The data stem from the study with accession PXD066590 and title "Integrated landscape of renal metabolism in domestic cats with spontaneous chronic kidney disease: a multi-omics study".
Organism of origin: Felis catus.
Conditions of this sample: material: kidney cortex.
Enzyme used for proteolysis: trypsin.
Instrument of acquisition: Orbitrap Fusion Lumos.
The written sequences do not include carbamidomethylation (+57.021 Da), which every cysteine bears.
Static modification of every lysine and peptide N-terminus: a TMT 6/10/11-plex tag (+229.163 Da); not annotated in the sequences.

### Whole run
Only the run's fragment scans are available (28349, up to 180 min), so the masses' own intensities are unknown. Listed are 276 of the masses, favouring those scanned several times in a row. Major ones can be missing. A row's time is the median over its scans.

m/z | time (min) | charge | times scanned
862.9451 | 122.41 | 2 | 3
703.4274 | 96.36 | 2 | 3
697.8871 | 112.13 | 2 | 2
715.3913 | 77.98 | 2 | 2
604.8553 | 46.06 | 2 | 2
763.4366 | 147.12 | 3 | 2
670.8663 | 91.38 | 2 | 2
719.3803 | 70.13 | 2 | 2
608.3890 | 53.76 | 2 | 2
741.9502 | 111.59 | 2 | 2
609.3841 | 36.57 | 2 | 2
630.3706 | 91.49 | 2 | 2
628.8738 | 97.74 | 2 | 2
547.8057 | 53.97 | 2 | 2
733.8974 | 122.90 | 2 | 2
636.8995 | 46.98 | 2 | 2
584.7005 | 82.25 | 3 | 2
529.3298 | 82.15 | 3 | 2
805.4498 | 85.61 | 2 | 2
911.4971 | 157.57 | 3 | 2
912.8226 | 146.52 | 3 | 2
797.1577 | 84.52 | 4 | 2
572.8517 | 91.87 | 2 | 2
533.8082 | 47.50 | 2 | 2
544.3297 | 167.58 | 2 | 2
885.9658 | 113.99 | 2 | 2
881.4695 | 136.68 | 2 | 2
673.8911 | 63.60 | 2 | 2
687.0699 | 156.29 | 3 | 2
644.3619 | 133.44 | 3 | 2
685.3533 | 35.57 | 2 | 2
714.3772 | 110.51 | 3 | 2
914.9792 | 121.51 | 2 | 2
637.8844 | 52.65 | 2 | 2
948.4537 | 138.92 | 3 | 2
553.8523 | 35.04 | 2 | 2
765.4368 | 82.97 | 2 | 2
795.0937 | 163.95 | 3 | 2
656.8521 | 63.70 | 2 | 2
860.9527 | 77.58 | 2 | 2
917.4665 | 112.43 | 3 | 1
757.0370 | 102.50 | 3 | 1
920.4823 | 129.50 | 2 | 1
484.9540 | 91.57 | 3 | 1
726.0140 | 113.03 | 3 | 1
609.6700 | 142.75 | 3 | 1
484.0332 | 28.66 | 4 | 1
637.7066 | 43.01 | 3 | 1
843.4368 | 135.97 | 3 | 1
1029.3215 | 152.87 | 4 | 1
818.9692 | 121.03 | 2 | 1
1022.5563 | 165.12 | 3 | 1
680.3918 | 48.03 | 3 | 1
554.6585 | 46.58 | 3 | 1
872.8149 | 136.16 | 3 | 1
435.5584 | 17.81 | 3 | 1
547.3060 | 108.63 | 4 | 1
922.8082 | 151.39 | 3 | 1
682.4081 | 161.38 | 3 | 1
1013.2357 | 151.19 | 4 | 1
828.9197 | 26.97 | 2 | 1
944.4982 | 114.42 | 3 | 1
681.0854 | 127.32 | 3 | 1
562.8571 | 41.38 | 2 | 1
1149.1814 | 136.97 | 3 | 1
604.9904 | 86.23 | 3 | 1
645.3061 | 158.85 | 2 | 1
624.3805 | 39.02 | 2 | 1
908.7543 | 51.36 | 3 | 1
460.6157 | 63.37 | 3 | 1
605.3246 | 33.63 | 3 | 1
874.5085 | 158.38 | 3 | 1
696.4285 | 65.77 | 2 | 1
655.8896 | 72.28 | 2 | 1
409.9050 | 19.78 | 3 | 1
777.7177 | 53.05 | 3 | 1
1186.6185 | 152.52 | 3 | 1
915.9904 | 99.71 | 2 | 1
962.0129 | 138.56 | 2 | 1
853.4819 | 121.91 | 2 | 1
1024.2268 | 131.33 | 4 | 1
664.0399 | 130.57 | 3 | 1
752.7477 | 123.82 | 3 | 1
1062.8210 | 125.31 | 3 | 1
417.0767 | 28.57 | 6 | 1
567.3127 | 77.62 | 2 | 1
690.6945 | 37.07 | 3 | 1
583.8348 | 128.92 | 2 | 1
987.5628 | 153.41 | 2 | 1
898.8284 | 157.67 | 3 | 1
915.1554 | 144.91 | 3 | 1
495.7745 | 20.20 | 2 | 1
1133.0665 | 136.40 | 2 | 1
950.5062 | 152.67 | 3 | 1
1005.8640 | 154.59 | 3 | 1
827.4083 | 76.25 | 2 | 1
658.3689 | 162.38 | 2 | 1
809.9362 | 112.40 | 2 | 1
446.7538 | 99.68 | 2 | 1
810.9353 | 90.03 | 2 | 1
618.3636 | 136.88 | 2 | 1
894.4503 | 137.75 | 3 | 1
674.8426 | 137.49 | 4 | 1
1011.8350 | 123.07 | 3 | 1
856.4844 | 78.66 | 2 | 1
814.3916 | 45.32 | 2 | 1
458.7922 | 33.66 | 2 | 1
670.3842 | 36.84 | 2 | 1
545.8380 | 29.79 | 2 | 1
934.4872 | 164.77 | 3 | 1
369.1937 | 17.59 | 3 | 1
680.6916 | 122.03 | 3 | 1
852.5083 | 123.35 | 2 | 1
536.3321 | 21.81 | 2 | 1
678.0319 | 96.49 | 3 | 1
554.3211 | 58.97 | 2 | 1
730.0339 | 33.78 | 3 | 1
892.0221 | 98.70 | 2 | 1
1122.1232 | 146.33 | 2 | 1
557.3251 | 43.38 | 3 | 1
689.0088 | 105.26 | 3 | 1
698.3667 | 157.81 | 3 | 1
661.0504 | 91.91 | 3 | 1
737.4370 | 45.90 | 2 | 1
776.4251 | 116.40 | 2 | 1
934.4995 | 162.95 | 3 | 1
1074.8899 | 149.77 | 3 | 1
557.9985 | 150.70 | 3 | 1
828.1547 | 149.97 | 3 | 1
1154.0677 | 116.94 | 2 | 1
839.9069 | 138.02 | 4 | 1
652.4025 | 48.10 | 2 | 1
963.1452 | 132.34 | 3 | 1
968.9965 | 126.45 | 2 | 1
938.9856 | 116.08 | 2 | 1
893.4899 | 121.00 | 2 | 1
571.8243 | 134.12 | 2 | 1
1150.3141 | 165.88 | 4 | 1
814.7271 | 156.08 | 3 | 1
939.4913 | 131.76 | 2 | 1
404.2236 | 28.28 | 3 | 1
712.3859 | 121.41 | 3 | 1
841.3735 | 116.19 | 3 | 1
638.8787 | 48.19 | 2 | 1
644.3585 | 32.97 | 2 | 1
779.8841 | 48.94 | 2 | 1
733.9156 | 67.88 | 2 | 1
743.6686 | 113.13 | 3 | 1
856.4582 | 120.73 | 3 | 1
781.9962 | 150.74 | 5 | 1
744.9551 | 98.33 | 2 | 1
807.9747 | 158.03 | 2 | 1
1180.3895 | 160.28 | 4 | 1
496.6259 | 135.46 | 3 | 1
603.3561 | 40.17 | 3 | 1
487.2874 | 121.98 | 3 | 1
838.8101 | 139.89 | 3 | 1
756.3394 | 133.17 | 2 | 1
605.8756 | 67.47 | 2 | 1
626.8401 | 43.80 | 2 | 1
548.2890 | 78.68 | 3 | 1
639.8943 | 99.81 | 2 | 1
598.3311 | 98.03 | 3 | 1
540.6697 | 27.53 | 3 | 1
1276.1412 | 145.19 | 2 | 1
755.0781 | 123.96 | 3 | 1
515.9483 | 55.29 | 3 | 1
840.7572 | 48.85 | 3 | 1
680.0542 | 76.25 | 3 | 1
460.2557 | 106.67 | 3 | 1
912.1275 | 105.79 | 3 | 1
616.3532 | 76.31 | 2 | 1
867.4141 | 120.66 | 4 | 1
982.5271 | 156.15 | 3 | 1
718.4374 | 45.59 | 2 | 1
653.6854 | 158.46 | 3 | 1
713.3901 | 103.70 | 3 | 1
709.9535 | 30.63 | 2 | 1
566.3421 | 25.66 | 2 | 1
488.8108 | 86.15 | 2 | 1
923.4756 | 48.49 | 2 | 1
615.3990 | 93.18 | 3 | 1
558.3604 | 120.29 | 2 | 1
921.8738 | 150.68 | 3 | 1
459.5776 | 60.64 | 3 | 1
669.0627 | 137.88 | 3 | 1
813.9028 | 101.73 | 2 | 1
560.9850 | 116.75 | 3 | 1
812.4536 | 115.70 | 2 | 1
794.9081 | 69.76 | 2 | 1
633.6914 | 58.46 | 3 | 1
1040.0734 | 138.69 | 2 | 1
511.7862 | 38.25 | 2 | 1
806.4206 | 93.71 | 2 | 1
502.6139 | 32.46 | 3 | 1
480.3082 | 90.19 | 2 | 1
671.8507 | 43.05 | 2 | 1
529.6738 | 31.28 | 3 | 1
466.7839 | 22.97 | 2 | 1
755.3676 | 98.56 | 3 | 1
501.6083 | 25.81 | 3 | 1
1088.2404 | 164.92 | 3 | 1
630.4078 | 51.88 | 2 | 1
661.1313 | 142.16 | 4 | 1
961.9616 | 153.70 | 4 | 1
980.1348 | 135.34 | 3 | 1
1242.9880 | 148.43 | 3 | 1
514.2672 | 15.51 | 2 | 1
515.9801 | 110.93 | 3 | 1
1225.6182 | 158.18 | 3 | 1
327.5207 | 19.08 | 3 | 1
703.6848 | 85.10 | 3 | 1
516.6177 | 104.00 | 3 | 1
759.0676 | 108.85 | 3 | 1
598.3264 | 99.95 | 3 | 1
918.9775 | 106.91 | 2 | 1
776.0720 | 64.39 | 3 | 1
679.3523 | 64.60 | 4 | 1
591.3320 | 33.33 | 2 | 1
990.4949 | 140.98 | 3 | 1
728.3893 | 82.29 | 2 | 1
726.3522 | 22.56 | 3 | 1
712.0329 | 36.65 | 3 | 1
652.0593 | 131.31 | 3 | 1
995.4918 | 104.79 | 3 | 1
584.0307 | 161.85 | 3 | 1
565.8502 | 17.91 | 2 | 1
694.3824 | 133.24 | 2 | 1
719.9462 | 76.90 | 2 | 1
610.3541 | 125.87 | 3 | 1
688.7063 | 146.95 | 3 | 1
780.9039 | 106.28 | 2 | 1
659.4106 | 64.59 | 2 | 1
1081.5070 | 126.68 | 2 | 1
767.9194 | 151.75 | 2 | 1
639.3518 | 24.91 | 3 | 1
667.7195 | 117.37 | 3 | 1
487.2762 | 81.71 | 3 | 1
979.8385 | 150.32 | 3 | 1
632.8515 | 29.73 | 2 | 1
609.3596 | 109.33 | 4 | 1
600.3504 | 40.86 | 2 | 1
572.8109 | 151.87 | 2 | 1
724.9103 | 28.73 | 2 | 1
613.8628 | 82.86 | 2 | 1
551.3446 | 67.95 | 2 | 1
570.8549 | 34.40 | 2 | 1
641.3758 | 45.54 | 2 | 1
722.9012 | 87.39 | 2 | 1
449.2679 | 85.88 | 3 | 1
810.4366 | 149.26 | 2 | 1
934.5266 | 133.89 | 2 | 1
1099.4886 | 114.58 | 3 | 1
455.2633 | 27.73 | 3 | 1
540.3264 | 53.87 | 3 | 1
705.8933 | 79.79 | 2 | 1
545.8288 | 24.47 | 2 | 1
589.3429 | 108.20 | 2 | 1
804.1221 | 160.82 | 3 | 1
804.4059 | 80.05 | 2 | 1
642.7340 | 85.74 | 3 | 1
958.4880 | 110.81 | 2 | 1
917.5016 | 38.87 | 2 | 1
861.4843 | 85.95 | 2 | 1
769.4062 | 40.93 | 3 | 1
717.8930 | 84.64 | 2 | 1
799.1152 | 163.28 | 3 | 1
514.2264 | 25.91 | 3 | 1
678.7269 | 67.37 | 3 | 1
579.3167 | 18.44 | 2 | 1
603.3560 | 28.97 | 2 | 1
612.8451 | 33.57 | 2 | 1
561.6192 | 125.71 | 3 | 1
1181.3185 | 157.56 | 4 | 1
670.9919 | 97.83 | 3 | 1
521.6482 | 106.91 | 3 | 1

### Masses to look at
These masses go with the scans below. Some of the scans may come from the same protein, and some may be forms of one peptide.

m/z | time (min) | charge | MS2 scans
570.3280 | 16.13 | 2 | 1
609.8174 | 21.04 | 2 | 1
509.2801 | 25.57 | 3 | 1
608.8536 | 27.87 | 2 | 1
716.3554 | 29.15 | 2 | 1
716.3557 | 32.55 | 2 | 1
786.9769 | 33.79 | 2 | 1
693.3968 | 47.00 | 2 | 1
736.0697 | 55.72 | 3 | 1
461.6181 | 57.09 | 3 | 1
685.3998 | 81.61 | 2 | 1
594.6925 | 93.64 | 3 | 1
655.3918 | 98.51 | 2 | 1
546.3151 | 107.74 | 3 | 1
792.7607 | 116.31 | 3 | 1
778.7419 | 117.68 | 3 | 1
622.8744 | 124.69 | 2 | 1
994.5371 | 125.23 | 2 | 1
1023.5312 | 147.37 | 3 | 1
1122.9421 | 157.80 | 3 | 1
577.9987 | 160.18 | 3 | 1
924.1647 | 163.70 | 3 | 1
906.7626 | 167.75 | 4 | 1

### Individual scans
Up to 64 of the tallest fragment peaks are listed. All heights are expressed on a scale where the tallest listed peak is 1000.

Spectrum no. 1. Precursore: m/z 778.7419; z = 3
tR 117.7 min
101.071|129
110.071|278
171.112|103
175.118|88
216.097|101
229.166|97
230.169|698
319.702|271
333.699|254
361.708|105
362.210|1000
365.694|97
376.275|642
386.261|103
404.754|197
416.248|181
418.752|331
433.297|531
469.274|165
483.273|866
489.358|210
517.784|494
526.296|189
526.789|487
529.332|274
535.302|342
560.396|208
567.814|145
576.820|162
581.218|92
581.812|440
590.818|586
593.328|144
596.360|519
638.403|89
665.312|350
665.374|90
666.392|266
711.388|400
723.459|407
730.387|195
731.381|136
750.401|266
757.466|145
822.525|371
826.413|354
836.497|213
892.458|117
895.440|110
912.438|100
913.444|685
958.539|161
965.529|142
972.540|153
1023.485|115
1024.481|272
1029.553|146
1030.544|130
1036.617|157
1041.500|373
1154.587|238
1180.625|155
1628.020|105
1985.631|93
ID: WLHGLESQIQSDDYGK
Match confidence: firm
Source protein: Spectrin beta chain (SPTBN1, A0ABI7VRP5)
Matched peaks: imm Q 101.071 | imm H 110.071 | internal GL 171.112 | internal SQ 216.097 | whole tag 230.169 | b3 2+ 333.699 | b4 2+ 362.210 | y1 376.275 | b1 416.248 | b5 2+ 418.752 | y2 433.297 | b6 2+ 483.273 | b7-H2O 2+ 517.784 | b7 2+ 526.789 | b2 529.332 | b8-H2O 2+ 581.812 | b8 2+ 590.818 | y3 596.360 | b3 666.392 | y4 711.388 | y5 826.413 | b5 836.497 | y6-H2O 895.440 | y6 913.444 | y7-H2O 1023.485 | y7-NH3 1024.481 | y7 1041.500 | y8 1154.587 | b8 1180.625

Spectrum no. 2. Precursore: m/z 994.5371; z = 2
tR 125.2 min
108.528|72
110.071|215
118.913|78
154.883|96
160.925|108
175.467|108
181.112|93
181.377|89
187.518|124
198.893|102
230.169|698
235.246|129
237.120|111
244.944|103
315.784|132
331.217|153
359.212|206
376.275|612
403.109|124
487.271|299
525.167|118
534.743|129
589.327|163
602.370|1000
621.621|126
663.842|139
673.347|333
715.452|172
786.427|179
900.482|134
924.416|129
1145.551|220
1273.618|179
ID: EQWLNNMQIPEK
Match confidence: firm
Source protein: Spectrin beta chain (SPTBN1, A0ABI7VRP5)
Matched peaks: whole tag 230.169 | a1 331.217 | b1 359.212 | y1 376.275 | b2 487.271 | y3 602.370 | b3 673.347 | y4 715.452 | b4 786.427 | b5 900.482 | b7 1145.551 | b8 1273.618

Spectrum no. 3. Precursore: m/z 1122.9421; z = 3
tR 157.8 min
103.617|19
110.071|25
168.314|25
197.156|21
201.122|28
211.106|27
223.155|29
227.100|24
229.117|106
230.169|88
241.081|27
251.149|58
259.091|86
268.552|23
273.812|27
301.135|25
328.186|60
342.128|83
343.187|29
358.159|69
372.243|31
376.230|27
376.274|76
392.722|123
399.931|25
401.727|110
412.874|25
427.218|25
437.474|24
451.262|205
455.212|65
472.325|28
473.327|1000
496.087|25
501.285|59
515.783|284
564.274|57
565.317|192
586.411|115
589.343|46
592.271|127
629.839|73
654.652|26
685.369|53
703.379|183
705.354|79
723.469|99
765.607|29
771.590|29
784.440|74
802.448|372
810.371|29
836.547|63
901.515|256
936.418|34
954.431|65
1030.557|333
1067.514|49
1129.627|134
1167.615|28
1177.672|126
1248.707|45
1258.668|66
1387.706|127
ID: AAETTVVEVEEIVDIGSFAPEDIHIPK
Match confidence: firm
Source protein: Succinyl-CoA:3-ketoacid-coenzyme A transferase (OXCT1, A0ABI7Z214)
Matched peaks: imm H 110.071 | internal TV 201.122 | internal VE-H2O 211.106 | internal IH-CO 223.155 | internal PE 227.100 | internal VE 229.117 | whole tag 230.169 | internal EE-H2O 241.081 | internal IH 251.149 | internal EE 259.091 | internal VVE 328.186 | internal PED 342.128 | internal EVE 358.159 | b2 372.243 | y1 376.274 | internal PEDI 455.212 | y2 473.327 | b3 501.285 | y3 586.411 | y8 2+ 589.343 | internal PEDIH 592.271 | b5-H2O 685.369 | b5 703.379 | internal PEDIHI 705.354 | y4 723.469 | b6-H2O 784.440 | b6 802.448 | y5 836.547 | b7 901.515 | b8 1030.557 | b9 1129.627 | y8 1177.672 | y9 1248.707 | b10 1258.668 | b11 1387.706

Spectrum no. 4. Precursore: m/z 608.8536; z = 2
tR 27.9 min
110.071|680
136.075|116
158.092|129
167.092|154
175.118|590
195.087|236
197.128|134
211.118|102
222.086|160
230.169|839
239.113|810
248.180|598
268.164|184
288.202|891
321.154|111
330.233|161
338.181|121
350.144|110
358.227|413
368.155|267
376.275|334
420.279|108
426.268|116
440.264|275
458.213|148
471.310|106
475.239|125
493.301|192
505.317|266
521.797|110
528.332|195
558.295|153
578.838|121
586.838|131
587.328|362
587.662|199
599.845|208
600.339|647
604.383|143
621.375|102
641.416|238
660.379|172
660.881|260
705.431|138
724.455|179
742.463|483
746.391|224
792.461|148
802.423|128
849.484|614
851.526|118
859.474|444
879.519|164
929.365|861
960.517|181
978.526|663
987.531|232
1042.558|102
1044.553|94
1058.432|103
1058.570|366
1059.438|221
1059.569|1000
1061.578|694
ID: QLGLTHYR
Match confidence: firm
Source protein: Glucosylceramidase beta 3 (gene/pseudogene) (GBA3, A0ABI7ZGT9)
Matched peaks: imm H 110.071 | imm Y 136.075 | y1-NH3 158.092 | y1 175.118 | whole tag 230.169 | y2-NH3 321.154 | a1 330.233 | y2 338.181 | b1 358.227 | b6 2+ 440.264 | y3-NH3 458.213 | b2 471.310 | y3 475.239 | b7 2+ 521.797 | b3 528.332 | parent-H2O 2+ 599.845 | parent-NH3 2+ 600.339 | b4 641.416 | b5-H2O 724.455 | b5 742.463 | y6 746.391 | a6 851.526 | y7 859.474 | b6 879.519

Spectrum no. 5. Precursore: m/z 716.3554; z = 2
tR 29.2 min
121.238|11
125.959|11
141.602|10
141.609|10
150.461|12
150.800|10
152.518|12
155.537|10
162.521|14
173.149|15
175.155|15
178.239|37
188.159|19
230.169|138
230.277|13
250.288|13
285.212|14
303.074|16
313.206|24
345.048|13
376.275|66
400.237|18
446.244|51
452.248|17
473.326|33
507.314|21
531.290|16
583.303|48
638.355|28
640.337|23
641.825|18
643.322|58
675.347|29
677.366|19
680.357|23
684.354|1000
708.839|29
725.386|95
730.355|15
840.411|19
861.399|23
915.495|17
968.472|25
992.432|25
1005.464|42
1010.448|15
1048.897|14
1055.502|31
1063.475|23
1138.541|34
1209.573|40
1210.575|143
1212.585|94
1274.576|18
ID: M(ox)SQDSMMK
Match confidence: good
Source protein: PID domain-containing protein (DAB2, A0ABI8A4V7)
Matched peaks: whole tag 230.169 | y1 376.275 | b2-CH4SO 400.237 | y2 507.314 | y3 638.355 | b4-CH4SO 643.322 | parent-CH4SO 2+ 684.354 | y4 725.386 | b5-CH4SO 730.355 | y5 840.411 | b6-CH4SO 861.399 | y6 968.472 | b7-CH4SO 992.432 | y7 1055.502

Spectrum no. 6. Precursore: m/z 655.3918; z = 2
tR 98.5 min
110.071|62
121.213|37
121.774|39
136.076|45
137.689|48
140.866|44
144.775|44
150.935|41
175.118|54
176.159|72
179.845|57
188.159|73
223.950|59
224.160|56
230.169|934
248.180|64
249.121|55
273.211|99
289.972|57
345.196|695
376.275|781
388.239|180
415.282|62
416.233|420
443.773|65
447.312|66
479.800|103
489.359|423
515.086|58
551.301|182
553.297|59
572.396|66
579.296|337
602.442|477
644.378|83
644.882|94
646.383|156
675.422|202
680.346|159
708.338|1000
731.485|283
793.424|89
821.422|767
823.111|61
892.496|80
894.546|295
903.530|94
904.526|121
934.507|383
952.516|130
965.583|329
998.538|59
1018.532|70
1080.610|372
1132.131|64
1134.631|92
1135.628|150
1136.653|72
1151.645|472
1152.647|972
ID: DAYELLK
Match confidence: firm
Source protein: Podocalyxin (PODXL, A0ABI7WQR9)
Matched peaks: imm Y 136.076 | whole tag 230.169 | b1 345.196 | y1 376.275 | a2 388.239 | b2 416.233 | y2 489.359 | a3 551.301 | b3 579.296 | y3 602.442 | parent-H2O 2+ 646.383 | a4 680.346 | b4 708.338 | y4 731.485 | a5 793.424 | b5 821.422 | y5 894.546 | b6 934.507 | y6 965.583

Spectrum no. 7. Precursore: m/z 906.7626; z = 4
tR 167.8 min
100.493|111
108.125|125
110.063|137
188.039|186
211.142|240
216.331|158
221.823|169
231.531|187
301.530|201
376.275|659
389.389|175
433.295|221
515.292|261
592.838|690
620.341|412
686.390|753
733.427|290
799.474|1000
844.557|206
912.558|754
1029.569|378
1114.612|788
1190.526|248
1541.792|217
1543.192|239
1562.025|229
ID: IIDDLLTNGVIPIVTLYHFDLPQALEDK
Match confidence: good
Source protein: Glucosylceramidase beta 3 (gene/pseudogene) (GBA3, A0ABI7ZGT9)
Matched peaks: internal IP 211.142 | y1 376.275 | y7 2+ 515.292 | y3 620.341 | b4 686.390 | y4 733.427 | b5 799.474 | b6 912.558 | y7 1029.569 | y17 2+ 1114.612

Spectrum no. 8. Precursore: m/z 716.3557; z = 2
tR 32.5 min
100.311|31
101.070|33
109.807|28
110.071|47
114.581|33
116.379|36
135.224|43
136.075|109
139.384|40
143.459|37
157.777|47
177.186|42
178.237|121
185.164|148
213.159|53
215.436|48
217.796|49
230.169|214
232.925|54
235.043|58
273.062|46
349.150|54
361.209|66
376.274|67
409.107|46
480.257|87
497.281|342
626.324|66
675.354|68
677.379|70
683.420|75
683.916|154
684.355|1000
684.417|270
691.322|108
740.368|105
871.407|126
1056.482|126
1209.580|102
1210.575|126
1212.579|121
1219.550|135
ID: MSQDSM(ox)MK
Match confidence: tentative
Alternatives: MSQDSMM(ox)K, tentative
Source protein: PID domain-containing protein (DAB2, A0ABI8A4V7)
Matched peaks for the first candidate: imm Q 101.070 | whole tag 230.169 | b1 361.209 | y1 376.274 | parent-CH4SO 2+ 684.355 | b4 691.322

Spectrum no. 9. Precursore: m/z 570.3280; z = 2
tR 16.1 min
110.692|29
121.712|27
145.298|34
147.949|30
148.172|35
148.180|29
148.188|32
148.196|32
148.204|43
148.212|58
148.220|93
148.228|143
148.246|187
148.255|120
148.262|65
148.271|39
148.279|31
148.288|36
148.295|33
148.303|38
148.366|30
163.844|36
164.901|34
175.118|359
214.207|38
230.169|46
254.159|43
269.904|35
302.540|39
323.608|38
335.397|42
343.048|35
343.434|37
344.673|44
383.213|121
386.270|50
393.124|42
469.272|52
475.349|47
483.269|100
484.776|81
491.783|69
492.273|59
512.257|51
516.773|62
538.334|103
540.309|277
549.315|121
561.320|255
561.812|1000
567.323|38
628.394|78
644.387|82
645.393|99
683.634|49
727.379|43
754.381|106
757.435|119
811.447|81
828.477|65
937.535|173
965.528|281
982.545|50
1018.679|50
ID: RLEEAHR
Match confidence: good
Source protein: Spectrin beta chain (SPTBN1, A0ABI7VRP5)
Matched peaks: y1 175.118 | whole tag 230.169 | y3 383.213 | b1 386.270 | b6 2+ 483.269 | y4 512.257 | parent-H2O 2+ 561.320 | parent-NH3 2+ 561.812 | b3 628.394 | y6 754.381 | b4 757.435 | b5-NH3 811.447 | b5 828.477 | a6 937.535 | b6 965.528

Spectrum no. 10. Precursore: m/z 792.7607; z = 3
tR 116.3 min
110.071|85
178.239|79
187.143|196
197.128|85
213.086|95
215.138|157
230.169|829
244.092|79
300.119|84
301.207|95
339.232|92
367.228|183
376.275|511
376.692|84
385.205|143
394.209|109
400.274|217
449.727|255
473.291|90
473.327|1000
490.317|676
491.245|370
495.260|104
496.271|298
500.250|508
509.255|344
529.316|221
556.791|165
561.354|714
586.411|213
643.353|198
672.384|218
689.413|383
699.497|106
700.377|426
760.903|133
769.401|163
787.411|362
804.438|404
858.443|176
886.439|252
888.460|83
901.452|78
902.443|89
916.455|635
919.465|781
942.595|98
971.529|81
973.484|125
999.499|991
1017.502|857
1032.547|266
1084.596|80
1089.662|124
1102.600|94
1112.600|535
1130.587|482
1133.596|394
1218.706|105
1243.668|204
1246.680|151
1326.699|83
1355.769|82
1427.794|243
ID: AVENGSETLLTLDDQANK
Match confidence: firm
Source protein: PID domain-containing protein (DAB2, A0ABI8A4V7)
Matched peaks: internal TL-CO 187.143 | internal TL-H2O 197.128 | internal TL 215.138 | whole tag 230.169 | internal EN 244.092 | b1 301.207 | y1 376.275 | y5-NH3 2+ 394.209 | b2 400.274 | y2-NH3 473.291 | y2 490.317 | b3 529.316 | y3 561.354 | b4 643.353 | y4-NH3 672.384 | y4 689.413 | b5 700.377 | b6-H2O 769.401 | b6 787.411 | y5 804.438 | y14-H2O 2+ 858.443 | a7 888.460 | y6-H2O 901.452 | y6-NH3 902.443 | b7 916.455 | y6 919.465 | b8-H2O 999.499 | b8 1017.502 | y7 1032.547 | b9 1130.587 | y8 1133.596 | b10 1243.668 | y9 1246.680 | b11-H2O 1326.699

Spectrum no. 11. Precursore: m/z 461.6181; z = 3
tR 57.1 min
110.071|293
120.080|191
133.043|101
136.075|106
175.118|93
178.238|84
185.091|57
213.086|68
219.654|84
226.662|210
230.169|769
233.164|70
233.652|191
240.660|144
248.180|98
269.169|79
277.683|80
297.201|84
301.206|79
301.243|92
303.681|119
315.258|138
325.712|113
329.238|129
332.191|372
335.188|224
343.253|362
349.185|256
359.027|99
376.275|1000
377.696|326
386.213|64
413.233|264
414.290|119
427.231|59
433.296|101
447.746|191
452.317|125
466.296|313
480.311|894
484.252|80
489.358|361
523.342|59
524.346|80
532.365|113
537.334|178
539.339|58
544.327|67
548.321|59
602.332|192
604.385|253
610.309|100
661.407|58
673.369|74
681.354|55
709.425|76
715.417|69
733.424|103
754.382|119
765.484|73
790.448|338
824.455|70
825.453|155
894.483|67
ID: IHLGEDLK
Match confidence: firm
Source protein: RING-type E3 ubiquitin transferase (MUL1, A0ABI7ZVD4)
Matched peaks: imm H 110.071 | whole tag 230.169 | b2 2+ 240.660 | b3 2+ 297.201 | a1 315.258 | b4 2+ 325.712 | b1 343.253 | y1 376.275 | b6 2+ 447.746 | a2 452.317 | b2 480.311 | y2 489.358 | y3 604.385 | y4-H2O 715.417 | y4 733.424 | y5 790.448 | b6 894.483

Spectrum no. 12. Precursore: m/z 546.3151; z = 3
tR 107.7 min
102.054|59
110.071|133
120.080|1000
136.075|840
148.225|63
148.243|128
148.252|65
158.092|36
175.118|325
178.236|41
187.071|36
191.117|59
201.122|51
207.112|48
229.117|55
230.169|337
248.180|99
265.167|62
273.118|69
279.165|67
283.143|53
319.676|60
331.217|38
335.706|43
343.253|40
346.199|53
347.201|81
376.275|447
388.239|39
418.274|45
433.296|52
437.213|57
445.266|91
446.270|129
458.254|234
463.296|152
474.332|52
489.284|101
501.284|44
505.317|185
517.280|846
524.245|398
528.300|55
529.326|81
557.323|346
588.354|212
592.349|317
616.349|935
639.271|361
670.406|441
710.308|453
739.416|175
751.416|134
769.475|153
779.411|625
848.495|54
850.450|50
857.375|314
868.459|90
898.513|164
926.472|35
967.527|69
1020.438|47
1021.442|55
ID: NNVIVEFSEK
Match confidence: firm
Source protein: SGT1 homolog, MIS12 kinetochore complex assembly cochaperone (SUGT1, A0ABI7YR46)
Matched peaks: imm E 102.054 | imm F 120.080 | whole tag 230.169 | y1 376.275 | b2 458.254 | y2 505.317 | a3 529.326 | b3 557.323 | y3 592.349 | b4 670.406 | y4 739.416 | b5 769.475 | y5-H2O 850.450 | y5 868.459 | b6 898.513 | y6 967.527

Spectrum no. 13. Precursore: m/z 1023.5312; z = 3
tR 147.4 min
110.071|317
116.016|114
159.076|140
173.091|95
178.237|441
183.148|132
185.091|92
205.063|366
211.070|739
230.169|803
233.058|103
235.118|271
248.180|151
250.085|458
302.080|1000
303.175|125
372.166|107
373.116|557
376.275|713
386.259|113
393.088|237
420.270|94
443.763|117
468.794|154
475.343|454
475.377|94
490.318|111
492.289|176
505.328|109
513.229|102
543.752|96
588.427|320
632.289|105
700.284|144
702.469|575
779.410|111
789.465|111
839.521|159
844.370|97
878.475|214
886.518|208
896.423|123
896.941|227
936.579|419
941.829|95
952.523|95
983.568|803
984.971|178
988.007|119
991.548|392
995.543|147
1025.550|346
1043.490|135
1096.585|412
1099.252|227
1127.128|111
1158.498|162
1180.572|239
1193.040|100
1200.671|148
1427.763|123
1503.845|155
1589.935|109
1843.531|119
ID: EGVYTVFAPTNEAFQAMPPGELNK
Match confidence: good
Source protein: Transforming growth factor-beta-induced protein ig-h3 (TGFBI, A0ABI7XVU6)
Matched peaks: whole tag 230.169 | y1 376.275 | y6 2+ 443.763 | y2 490.318 | y7 2+ 492.289 | internal PTNEA 513.229 | b5 779.410 | y5 789.465 | b6 878.475 | y6 886.518 | y7 983.568 | b7 1025.550 | b8 1096.585

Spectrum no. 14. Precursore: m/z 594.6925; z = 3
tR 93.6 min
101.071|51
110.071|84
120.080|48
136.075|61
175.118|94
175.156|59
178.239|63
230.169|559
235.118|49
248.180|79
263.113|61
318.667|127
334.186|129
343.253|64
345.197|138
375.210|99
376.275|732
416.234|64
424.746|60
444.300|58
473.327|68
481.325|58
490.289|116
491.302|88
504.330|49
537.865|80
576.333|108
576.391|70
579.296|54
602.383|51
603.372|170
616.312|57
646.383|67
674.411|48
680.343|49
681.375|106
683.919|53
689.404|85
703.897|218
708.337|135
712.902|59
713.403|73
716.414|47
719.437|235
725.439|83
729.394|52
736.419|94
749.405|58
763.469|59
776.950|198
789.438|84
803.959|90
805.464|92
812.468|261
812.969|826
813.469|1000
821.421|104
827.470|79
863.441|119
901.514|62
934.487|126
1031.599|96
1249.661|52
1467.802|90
Against scan 6, the neutral mass is about 472.29 Da heavier. Recurring here: scan 6's b1, b2, b3, b4, b5 and y1.
ID: DAYELLKDK
Match confidence: firm
Source protein: Podocalyxin (PODXL, A0ABI7WQR9)
Matched peaks: imm Y 136.075 | whole tag 230.169 | b1 345.197 | y1 376.275 | b2 416.234 | y4 2+ 481.325 | y2 491.302 | y5 2+ 537.865 | b3 579.296 | y6 2+ 602.383 | b7 2+ 646.383 | a4 680.343 | y7 2+ 683.919 | b8 2+ 703.897 | b4 708.337 | y8 2+ 719.437 | b5 821.421

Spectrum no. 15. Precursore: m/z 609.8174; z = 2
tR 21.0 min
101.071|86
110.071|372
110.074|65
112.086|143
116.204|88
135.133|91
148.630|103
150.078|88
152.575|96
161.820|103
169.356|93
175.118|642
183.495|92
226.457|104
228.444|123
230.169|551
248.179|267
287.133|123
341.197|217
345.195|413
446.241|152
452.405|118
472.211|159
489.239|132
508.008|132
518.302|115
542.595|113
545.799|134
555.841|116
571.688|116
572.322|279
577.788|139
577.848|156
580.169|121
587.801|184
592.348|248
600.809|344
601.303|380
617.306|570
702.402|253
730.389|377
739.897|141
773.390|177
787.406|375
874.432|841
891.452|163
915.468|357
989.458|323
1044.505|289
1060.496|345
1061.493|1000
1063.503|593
ID: DTGNIGQER
Match confidence: firm
Source protein: Spectrin beta chain (SPTBN1, A0ABI7VRP5)
Matched peaks: imm Q 101.071 | imm R-NH3 112.086 | y1 175.118 | whole tag 230.169 | y2-NH3 287.133 | b1 345.195 | b2 446.241 | y4-NH3 472.211 | y4 489.239 | parent-H2O 2+ 600.809 | parent-NH3 2+ 601.303 | b4 617.306 | b5 730.389 | y7 773.390 | b6 787.406 | y8 874.432 | b7 915.468 | b8 1044.505

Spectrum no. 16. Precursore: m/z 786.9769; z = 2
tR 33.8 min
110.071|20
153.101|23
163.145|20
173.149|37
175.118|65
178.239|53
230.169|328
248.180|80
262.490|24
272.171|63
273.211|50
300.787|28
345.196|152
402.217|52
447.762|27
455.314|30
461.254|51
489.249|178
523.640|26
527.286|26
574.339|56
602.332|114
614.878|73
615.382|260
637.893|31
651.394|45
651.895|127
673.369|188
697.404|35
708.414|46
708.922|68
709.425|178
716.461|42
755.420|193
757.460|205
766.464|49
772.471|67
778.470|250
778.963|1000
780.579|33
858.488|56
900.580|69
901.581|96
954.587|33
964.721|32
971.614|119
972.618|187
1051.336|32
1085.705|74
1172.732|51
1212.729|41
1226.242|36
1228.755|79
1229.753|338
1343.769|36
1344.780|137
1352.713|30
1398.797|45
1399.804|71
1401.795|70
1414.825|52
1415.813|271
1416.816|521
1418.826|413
ID: DGSIAIASKPR
Match confidence: firm
Source protein: Succinyl-CoA:3-ketoacid-coenzyme A transferase (OXCT1, A0ABI7Z214)
Matched peaks: y1 175.118 | whole tag 230.169 | y2 272.171 | b1 345.196 | b2 402.217 | a3 461.254 | b3 489.249 | a4 574.339 | b4 602.332 | y10 2+ 614.878 | b9 2+ 651.394 | b5 673.369 | y4 716.461 | y6 900.580 | y7-NH3 954.587 | y7 971.614 | y10 1228.755

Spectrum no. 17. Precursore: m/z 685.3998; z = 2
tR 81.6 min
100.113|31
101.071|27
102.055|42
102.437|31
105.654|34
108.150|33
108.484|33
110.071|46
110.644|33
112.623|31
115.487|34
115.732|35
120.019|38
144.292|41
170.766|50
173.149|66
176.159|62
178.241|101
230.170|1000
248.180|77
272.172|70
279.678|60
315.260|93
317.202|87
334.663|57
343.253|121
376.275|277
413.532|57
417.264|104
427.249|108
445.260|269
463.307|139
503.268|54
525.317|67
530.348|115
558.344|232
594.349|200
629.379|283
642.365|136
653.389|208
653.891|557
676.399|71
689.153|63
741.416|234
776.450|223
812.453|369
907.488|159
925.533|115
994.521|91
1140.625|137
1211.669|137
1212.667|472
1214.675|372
ID: SQIAFMSK
Match confidence: firm
Source protein: Glucosylceramidase beta 3 (gene/pseudogene) (GBA3, A0ABI7ZGT9)
Matched peaks: imm Q 101.071 | whole tag 230.170 | b1 317.202 | y1 376.275 | a2 417.264 | b2-H2O 427.249 | b2 445.260 | y2 463.307 | a3 530.348 | b3 558.344 | y3 594.349 | b4 629.379 | parent-H2O 2+ 676.399 | y4 741.416 | b5 776.450 | y5 812.453 | b6 907.488 | y6 925.533 | b7 994.521

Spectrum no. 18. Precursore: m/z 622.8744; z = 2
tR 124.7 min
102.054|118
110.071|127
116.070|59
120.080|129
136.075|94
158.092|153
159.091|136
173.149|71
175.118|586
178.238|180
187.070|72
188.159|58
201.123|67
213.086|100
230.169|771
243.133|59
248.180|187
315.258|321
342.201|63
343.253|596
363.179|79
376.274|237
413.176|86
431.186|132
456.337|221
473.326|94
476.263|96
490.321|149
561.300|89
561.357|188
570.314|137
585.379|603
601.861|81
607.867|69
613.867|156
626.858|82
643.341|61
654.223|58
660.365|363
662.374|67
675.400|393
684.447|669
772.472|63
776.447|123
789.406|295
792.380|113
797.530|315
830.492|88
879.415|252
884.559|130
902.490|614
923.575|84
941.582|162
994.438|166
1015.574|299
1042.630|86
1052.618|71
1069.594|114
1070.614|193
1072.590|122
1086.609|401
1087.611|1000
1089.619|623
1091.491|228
ID: LLEVLSGER
Match confidence: tentative
Alternatives: LLEVISGER, tentative
Source protein: Spectrin beta chain (SPTBN1, A0ABI7VRP5)
Matched peaks for the first candidate: imm E 102.054 | y1-NH3 158.092 | y1 175.118 | internal GE 187.070 | internal LS 201.123 | whole tag 230.169 | internal LE 243.133 | a1 315.258 | internal LEV 342.201 | b1 343.253 | y4-NH3 431.186 | b2 456.337 | y5 561.300 | b3 585.379 | parent-H2O 2+ 613.867 | y6-NH3 643.341 | y6 660.365 | b4 684.447 | y7 789.406 | b5 797.530 | b6 884.559 | y8 902.490 | b7-H2O 923.575 | b7 941.582 | b8-H2O 1052.618

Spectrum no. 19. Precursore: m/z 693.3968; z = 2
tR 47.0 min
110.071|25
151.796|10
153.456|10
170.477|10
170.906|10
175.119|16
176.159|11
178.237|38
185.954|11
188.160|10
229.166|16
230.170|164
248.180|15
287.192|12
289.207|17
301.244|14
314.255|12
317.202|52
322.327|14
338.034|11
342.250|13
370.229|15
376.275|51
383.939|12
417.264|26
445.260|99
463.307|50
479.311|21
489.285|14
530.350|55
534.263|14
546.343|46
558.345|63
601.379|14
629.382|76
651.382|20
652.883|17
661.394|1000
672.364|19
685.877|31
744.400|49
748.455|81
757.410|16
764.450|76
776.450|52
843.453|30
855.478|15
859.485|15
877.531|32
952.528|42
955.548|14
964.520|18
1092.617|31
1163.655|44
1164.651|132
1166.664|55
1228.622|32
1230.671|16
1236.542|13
Compared with scan 17, this peptide measures about 15.99 Da heavier. The peaks in common include scan 17's b1, b2, b3, b4, b5, y1 and y2. Moved by the same mass: that scan's y4 to 757.410.
ID: SQIAFM(ox)SK
Match confidence: firm
Source protein: Glucosylceramidase beta 3 (gene/pseudogene) (GBA3, A0ABI7ZGT9)
Matched peaks: whole tag 230.170 | a1 289.207 | b1 317.202 | y1 376.275 | a2 417.264 | b2 445.260 | y2 463.307 | a3 530.350 | y3-CH4SO 546.343 | b3 558.345 | b4 629.382 | parent-CH4SO 2+ 661.394 | a5 748.455 | y4 757.410 | y5-CH4SO 764.450 | b5 776.450 | b6-CH4SO 859.485 | y6-CH4SO 877.531

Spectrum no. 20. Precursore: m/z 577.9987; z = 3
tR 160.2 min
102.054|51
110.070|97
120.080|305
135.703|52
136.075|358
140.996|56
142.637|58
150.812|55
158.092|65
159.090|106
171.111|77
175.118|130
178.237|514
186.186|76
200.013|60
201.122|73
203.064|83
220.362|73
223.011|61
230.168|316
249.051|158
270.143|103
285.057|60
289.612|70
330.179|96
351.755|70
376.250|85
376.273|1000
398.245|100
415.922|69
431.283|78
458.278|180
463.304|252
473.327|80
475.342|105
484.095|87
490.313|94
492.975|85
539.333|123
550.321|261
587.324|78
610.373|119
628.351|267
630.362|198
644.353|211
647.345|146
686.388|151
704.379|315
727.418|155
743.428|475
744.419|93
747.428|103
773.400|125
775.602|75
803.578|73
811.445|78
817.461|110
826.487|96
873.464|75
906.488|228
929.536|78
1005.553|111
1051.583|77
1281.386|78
ID: LDWVYVVPWGIR
Match confidence: firm
Source protein: Glucosylceramidase beta 3 (gene/pseudogene) (GBA3, A0ABI7ZGT9)
Matched peaks: imm Y 136.075 | y1-NH3 158.092 | imm W 159.090 | y1 175.118 | whole tag 230.168 | b2 458.278 | y5 628.351 | b3 644.353 | y6 727.418 | b4 743.428 | y7 826.487 | b5 906.488 | b6 1005.553

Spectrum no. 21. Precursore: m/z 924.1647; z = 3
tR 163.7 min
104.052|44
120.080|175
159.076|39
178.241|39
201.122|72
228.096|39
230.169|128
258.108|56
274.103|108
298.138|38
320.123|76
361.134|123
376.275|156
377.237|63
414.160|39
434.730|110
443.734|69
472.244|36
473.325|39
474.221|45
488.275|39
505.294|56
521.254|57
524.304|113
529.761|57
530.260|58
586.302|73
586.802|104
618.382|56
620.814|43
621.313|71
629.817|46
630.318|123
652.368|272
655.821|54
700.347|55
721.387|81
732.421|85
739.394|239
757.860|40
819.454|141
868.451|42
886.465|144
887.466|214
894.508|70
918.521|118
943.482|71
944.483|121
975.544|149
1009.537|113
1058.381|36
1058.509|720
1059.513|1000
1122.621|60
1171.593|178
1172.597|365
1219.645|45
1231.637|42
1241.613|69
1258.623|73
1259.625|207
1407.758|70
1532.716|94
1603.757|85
ID: QFINSVGMGTVN(deam)GLLDELFEK
Match confidence: good
Source protein: Caspase-1 (CASP1, Q9MZV6)
Matched peaks: imm M 104.052 | imm F 120.080 | whole tag 230.169 | y1 376.275 | b2 505.294 | b3 618.382 | b4 732.421 | b5 819.454 | y5 894.508 | b6 918.521 | b7 975.544 | y6 1009.537 | y7 1122.621 | y10 1407.758

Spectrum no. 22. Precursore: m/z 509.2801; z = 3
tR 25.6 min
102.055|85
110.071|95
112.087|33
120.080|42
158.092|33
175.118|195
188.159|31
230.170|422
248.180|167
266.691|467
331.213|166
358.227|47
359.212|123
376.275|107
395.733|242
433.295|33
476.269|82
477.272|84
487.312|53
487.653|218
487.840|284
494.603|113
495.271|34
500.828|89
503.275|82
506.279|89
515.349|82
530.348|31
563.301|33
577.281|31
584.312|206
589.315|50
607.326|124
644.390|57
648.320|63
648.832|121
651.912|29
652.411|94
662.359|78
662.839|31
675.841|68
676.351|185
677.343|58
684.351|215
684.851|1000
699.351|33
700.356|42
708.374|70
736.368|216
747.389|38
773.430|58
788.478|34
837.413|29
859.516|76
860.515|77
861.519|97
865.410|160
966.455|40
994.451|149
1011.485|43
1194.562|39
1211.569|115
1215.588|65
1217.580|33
ID: EFTEEEKR
Match confidence: firm
Source protein: Glucosylceramidase beta 3 (gene/pseudogene) (GBA3, A0ABI7ZGT9)
Matched peaks: imm E 102.055 | imm R-NH3 112.087 | imm F 120.080 | y1-NH3 158.092 | y1 175.118 | whole tag 230.170 | y2 2+ 266.691 | y3 2+ 331.213 | b1 359.212 | y4 2+ 395.733 | parent-H2O 3+ 503.275 | b2 506.279 | y2-NH3 515.349 | y7 2+ 584.312 | b3-H2O 589.315 | b3 607.326 | y3-NH3 644.390 | a4 708.374 | b4 736.368 | y4-NH3 773.430 | a5 837.413 | b5 865.410 | a6 966.455 | b6 994.451

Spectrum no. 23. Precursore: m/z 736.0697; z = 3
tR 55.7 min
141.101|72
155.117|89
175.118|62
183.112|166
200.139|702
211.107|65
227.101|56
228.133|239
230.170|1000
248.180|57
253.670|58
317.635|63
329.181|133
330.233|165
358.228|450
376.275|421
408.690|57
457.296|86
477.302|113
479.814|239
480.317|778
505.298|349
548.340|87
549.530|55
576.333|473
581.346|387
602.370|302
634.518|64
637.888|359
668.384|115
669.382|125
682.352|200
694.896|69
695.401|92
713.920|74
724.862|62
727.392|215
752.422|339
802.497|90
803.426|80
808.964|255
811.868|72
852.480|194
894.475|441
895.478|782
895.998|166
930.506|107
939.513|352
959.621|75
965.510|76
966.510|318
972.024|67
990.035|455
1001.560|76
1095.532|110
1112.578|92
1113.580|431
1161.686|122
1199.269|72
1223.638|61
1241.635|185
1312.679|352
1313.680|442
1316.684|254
ID: no reliable match
Some peaks fit a peptide that may have been co-isolated: QFAPEYEK/2 at m/z 735.41, with y1 376.275 | b2 505.298 | b3 576.333 | y3 668.384 | y5 894.475 | y6 965.510 | y7 1112.578

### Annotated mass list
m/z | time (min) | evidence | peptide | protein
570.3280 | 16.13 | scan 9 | RLEEAHR | SPTBN1
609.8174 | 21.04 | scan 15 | DTGNIGQER | SPTBN1
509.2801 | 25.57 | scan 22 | EFTEEEKR | GBA3
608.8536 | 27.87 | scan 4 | QLGLTHYR | GBA3
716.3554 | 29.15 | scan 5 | M(ox)SQDSMMK | DAB2
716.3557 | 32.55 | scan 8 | MSQDSM(ox)MK (site uncertain) | DAB2
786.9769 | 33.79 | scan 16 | DGSIAIASKPR | OXCT1
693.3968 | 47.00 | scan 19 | SQIAFM(ox)SK | GBA3
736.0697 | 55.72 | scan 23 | no label | -
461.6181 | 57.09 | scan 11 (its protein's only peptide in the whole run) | IHLGEDLK | MUL1 (rests on one peptide)
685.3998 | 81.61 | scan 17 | SQIAFMSK | GBA3
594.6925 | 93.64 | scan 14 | DAYELLKDK | PODXL
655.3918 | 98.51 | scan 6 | DAYELLK | PODXL
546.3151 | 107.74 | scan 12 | NNVIVEFSEK | SUGT1
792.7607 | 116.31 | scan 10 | AVENGSETLLTLDDQANK | DAB2
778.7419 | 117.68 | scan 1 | WLHGLESQIQSDDYGK | SPTBN1
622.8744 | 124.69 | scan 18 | LLEVLSGER (I or L uncertain) | SPTBN1
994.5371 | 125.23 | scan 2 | EQWLNNMQIPEK | SPTBN1
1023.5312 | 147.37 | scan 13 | EGVYTVFAPTNEAFQAMPPGELNK | TGFBI
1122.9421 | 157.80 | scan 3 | AAETTVVEVEEIVDIGSFAPEDIHIPK | OXCT1
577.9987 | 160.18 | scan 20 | LDWVYVVPWGIR | GBA3
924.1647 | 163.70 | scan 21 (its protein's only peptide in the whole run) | QFINSVGMGTVN(deam)GLLDELFEK | CASP1 (rests on one peptide)
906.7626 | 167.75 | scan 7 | IIDDLLTNGVIPIVTLYHFDLPQALEDK | GBA3

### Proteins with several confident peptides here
- Scans 1, 2, 9, 15 and 18: 5 peptides of Spectrin beta chain (SPTBN1, A0ABI7VRP5). These scans cover residues 78-86, 856-867, 1382-1397, 1574-1580 and 1733-1741 of its 2351 residues.
- Scans 3 and 16: 2 peptides of Succinyl-CoA:3-ketoacid-coenzyme A transferase (OXCT1, A0ABI7Z214). These scans cover residues 177-187 and 237-263 of its 520 residues.
- Scans 4, 7, 17, 19, 20 and 22: 5 peptides of Glucosylceramidase beta 3 (gene/pseudogene) (GBA3, A0ABI7ZGT9). These scans cover residues 68-75, 103-130, 270-277, 288-295 and 343-354 of its 469 residues.
- Scans 5, 8 and 10: 2 peptides of PID domain-containing protein (DAB2, A0ABI8A4V7). These scans cover residues 68-75 and 188-205 of its 551 residues.
- Scans 6 and 14: 2 peptides of Podocalyxin (PODXL, A0ABI7WQR9). These scans cover residues 443-451 of its 578 residues.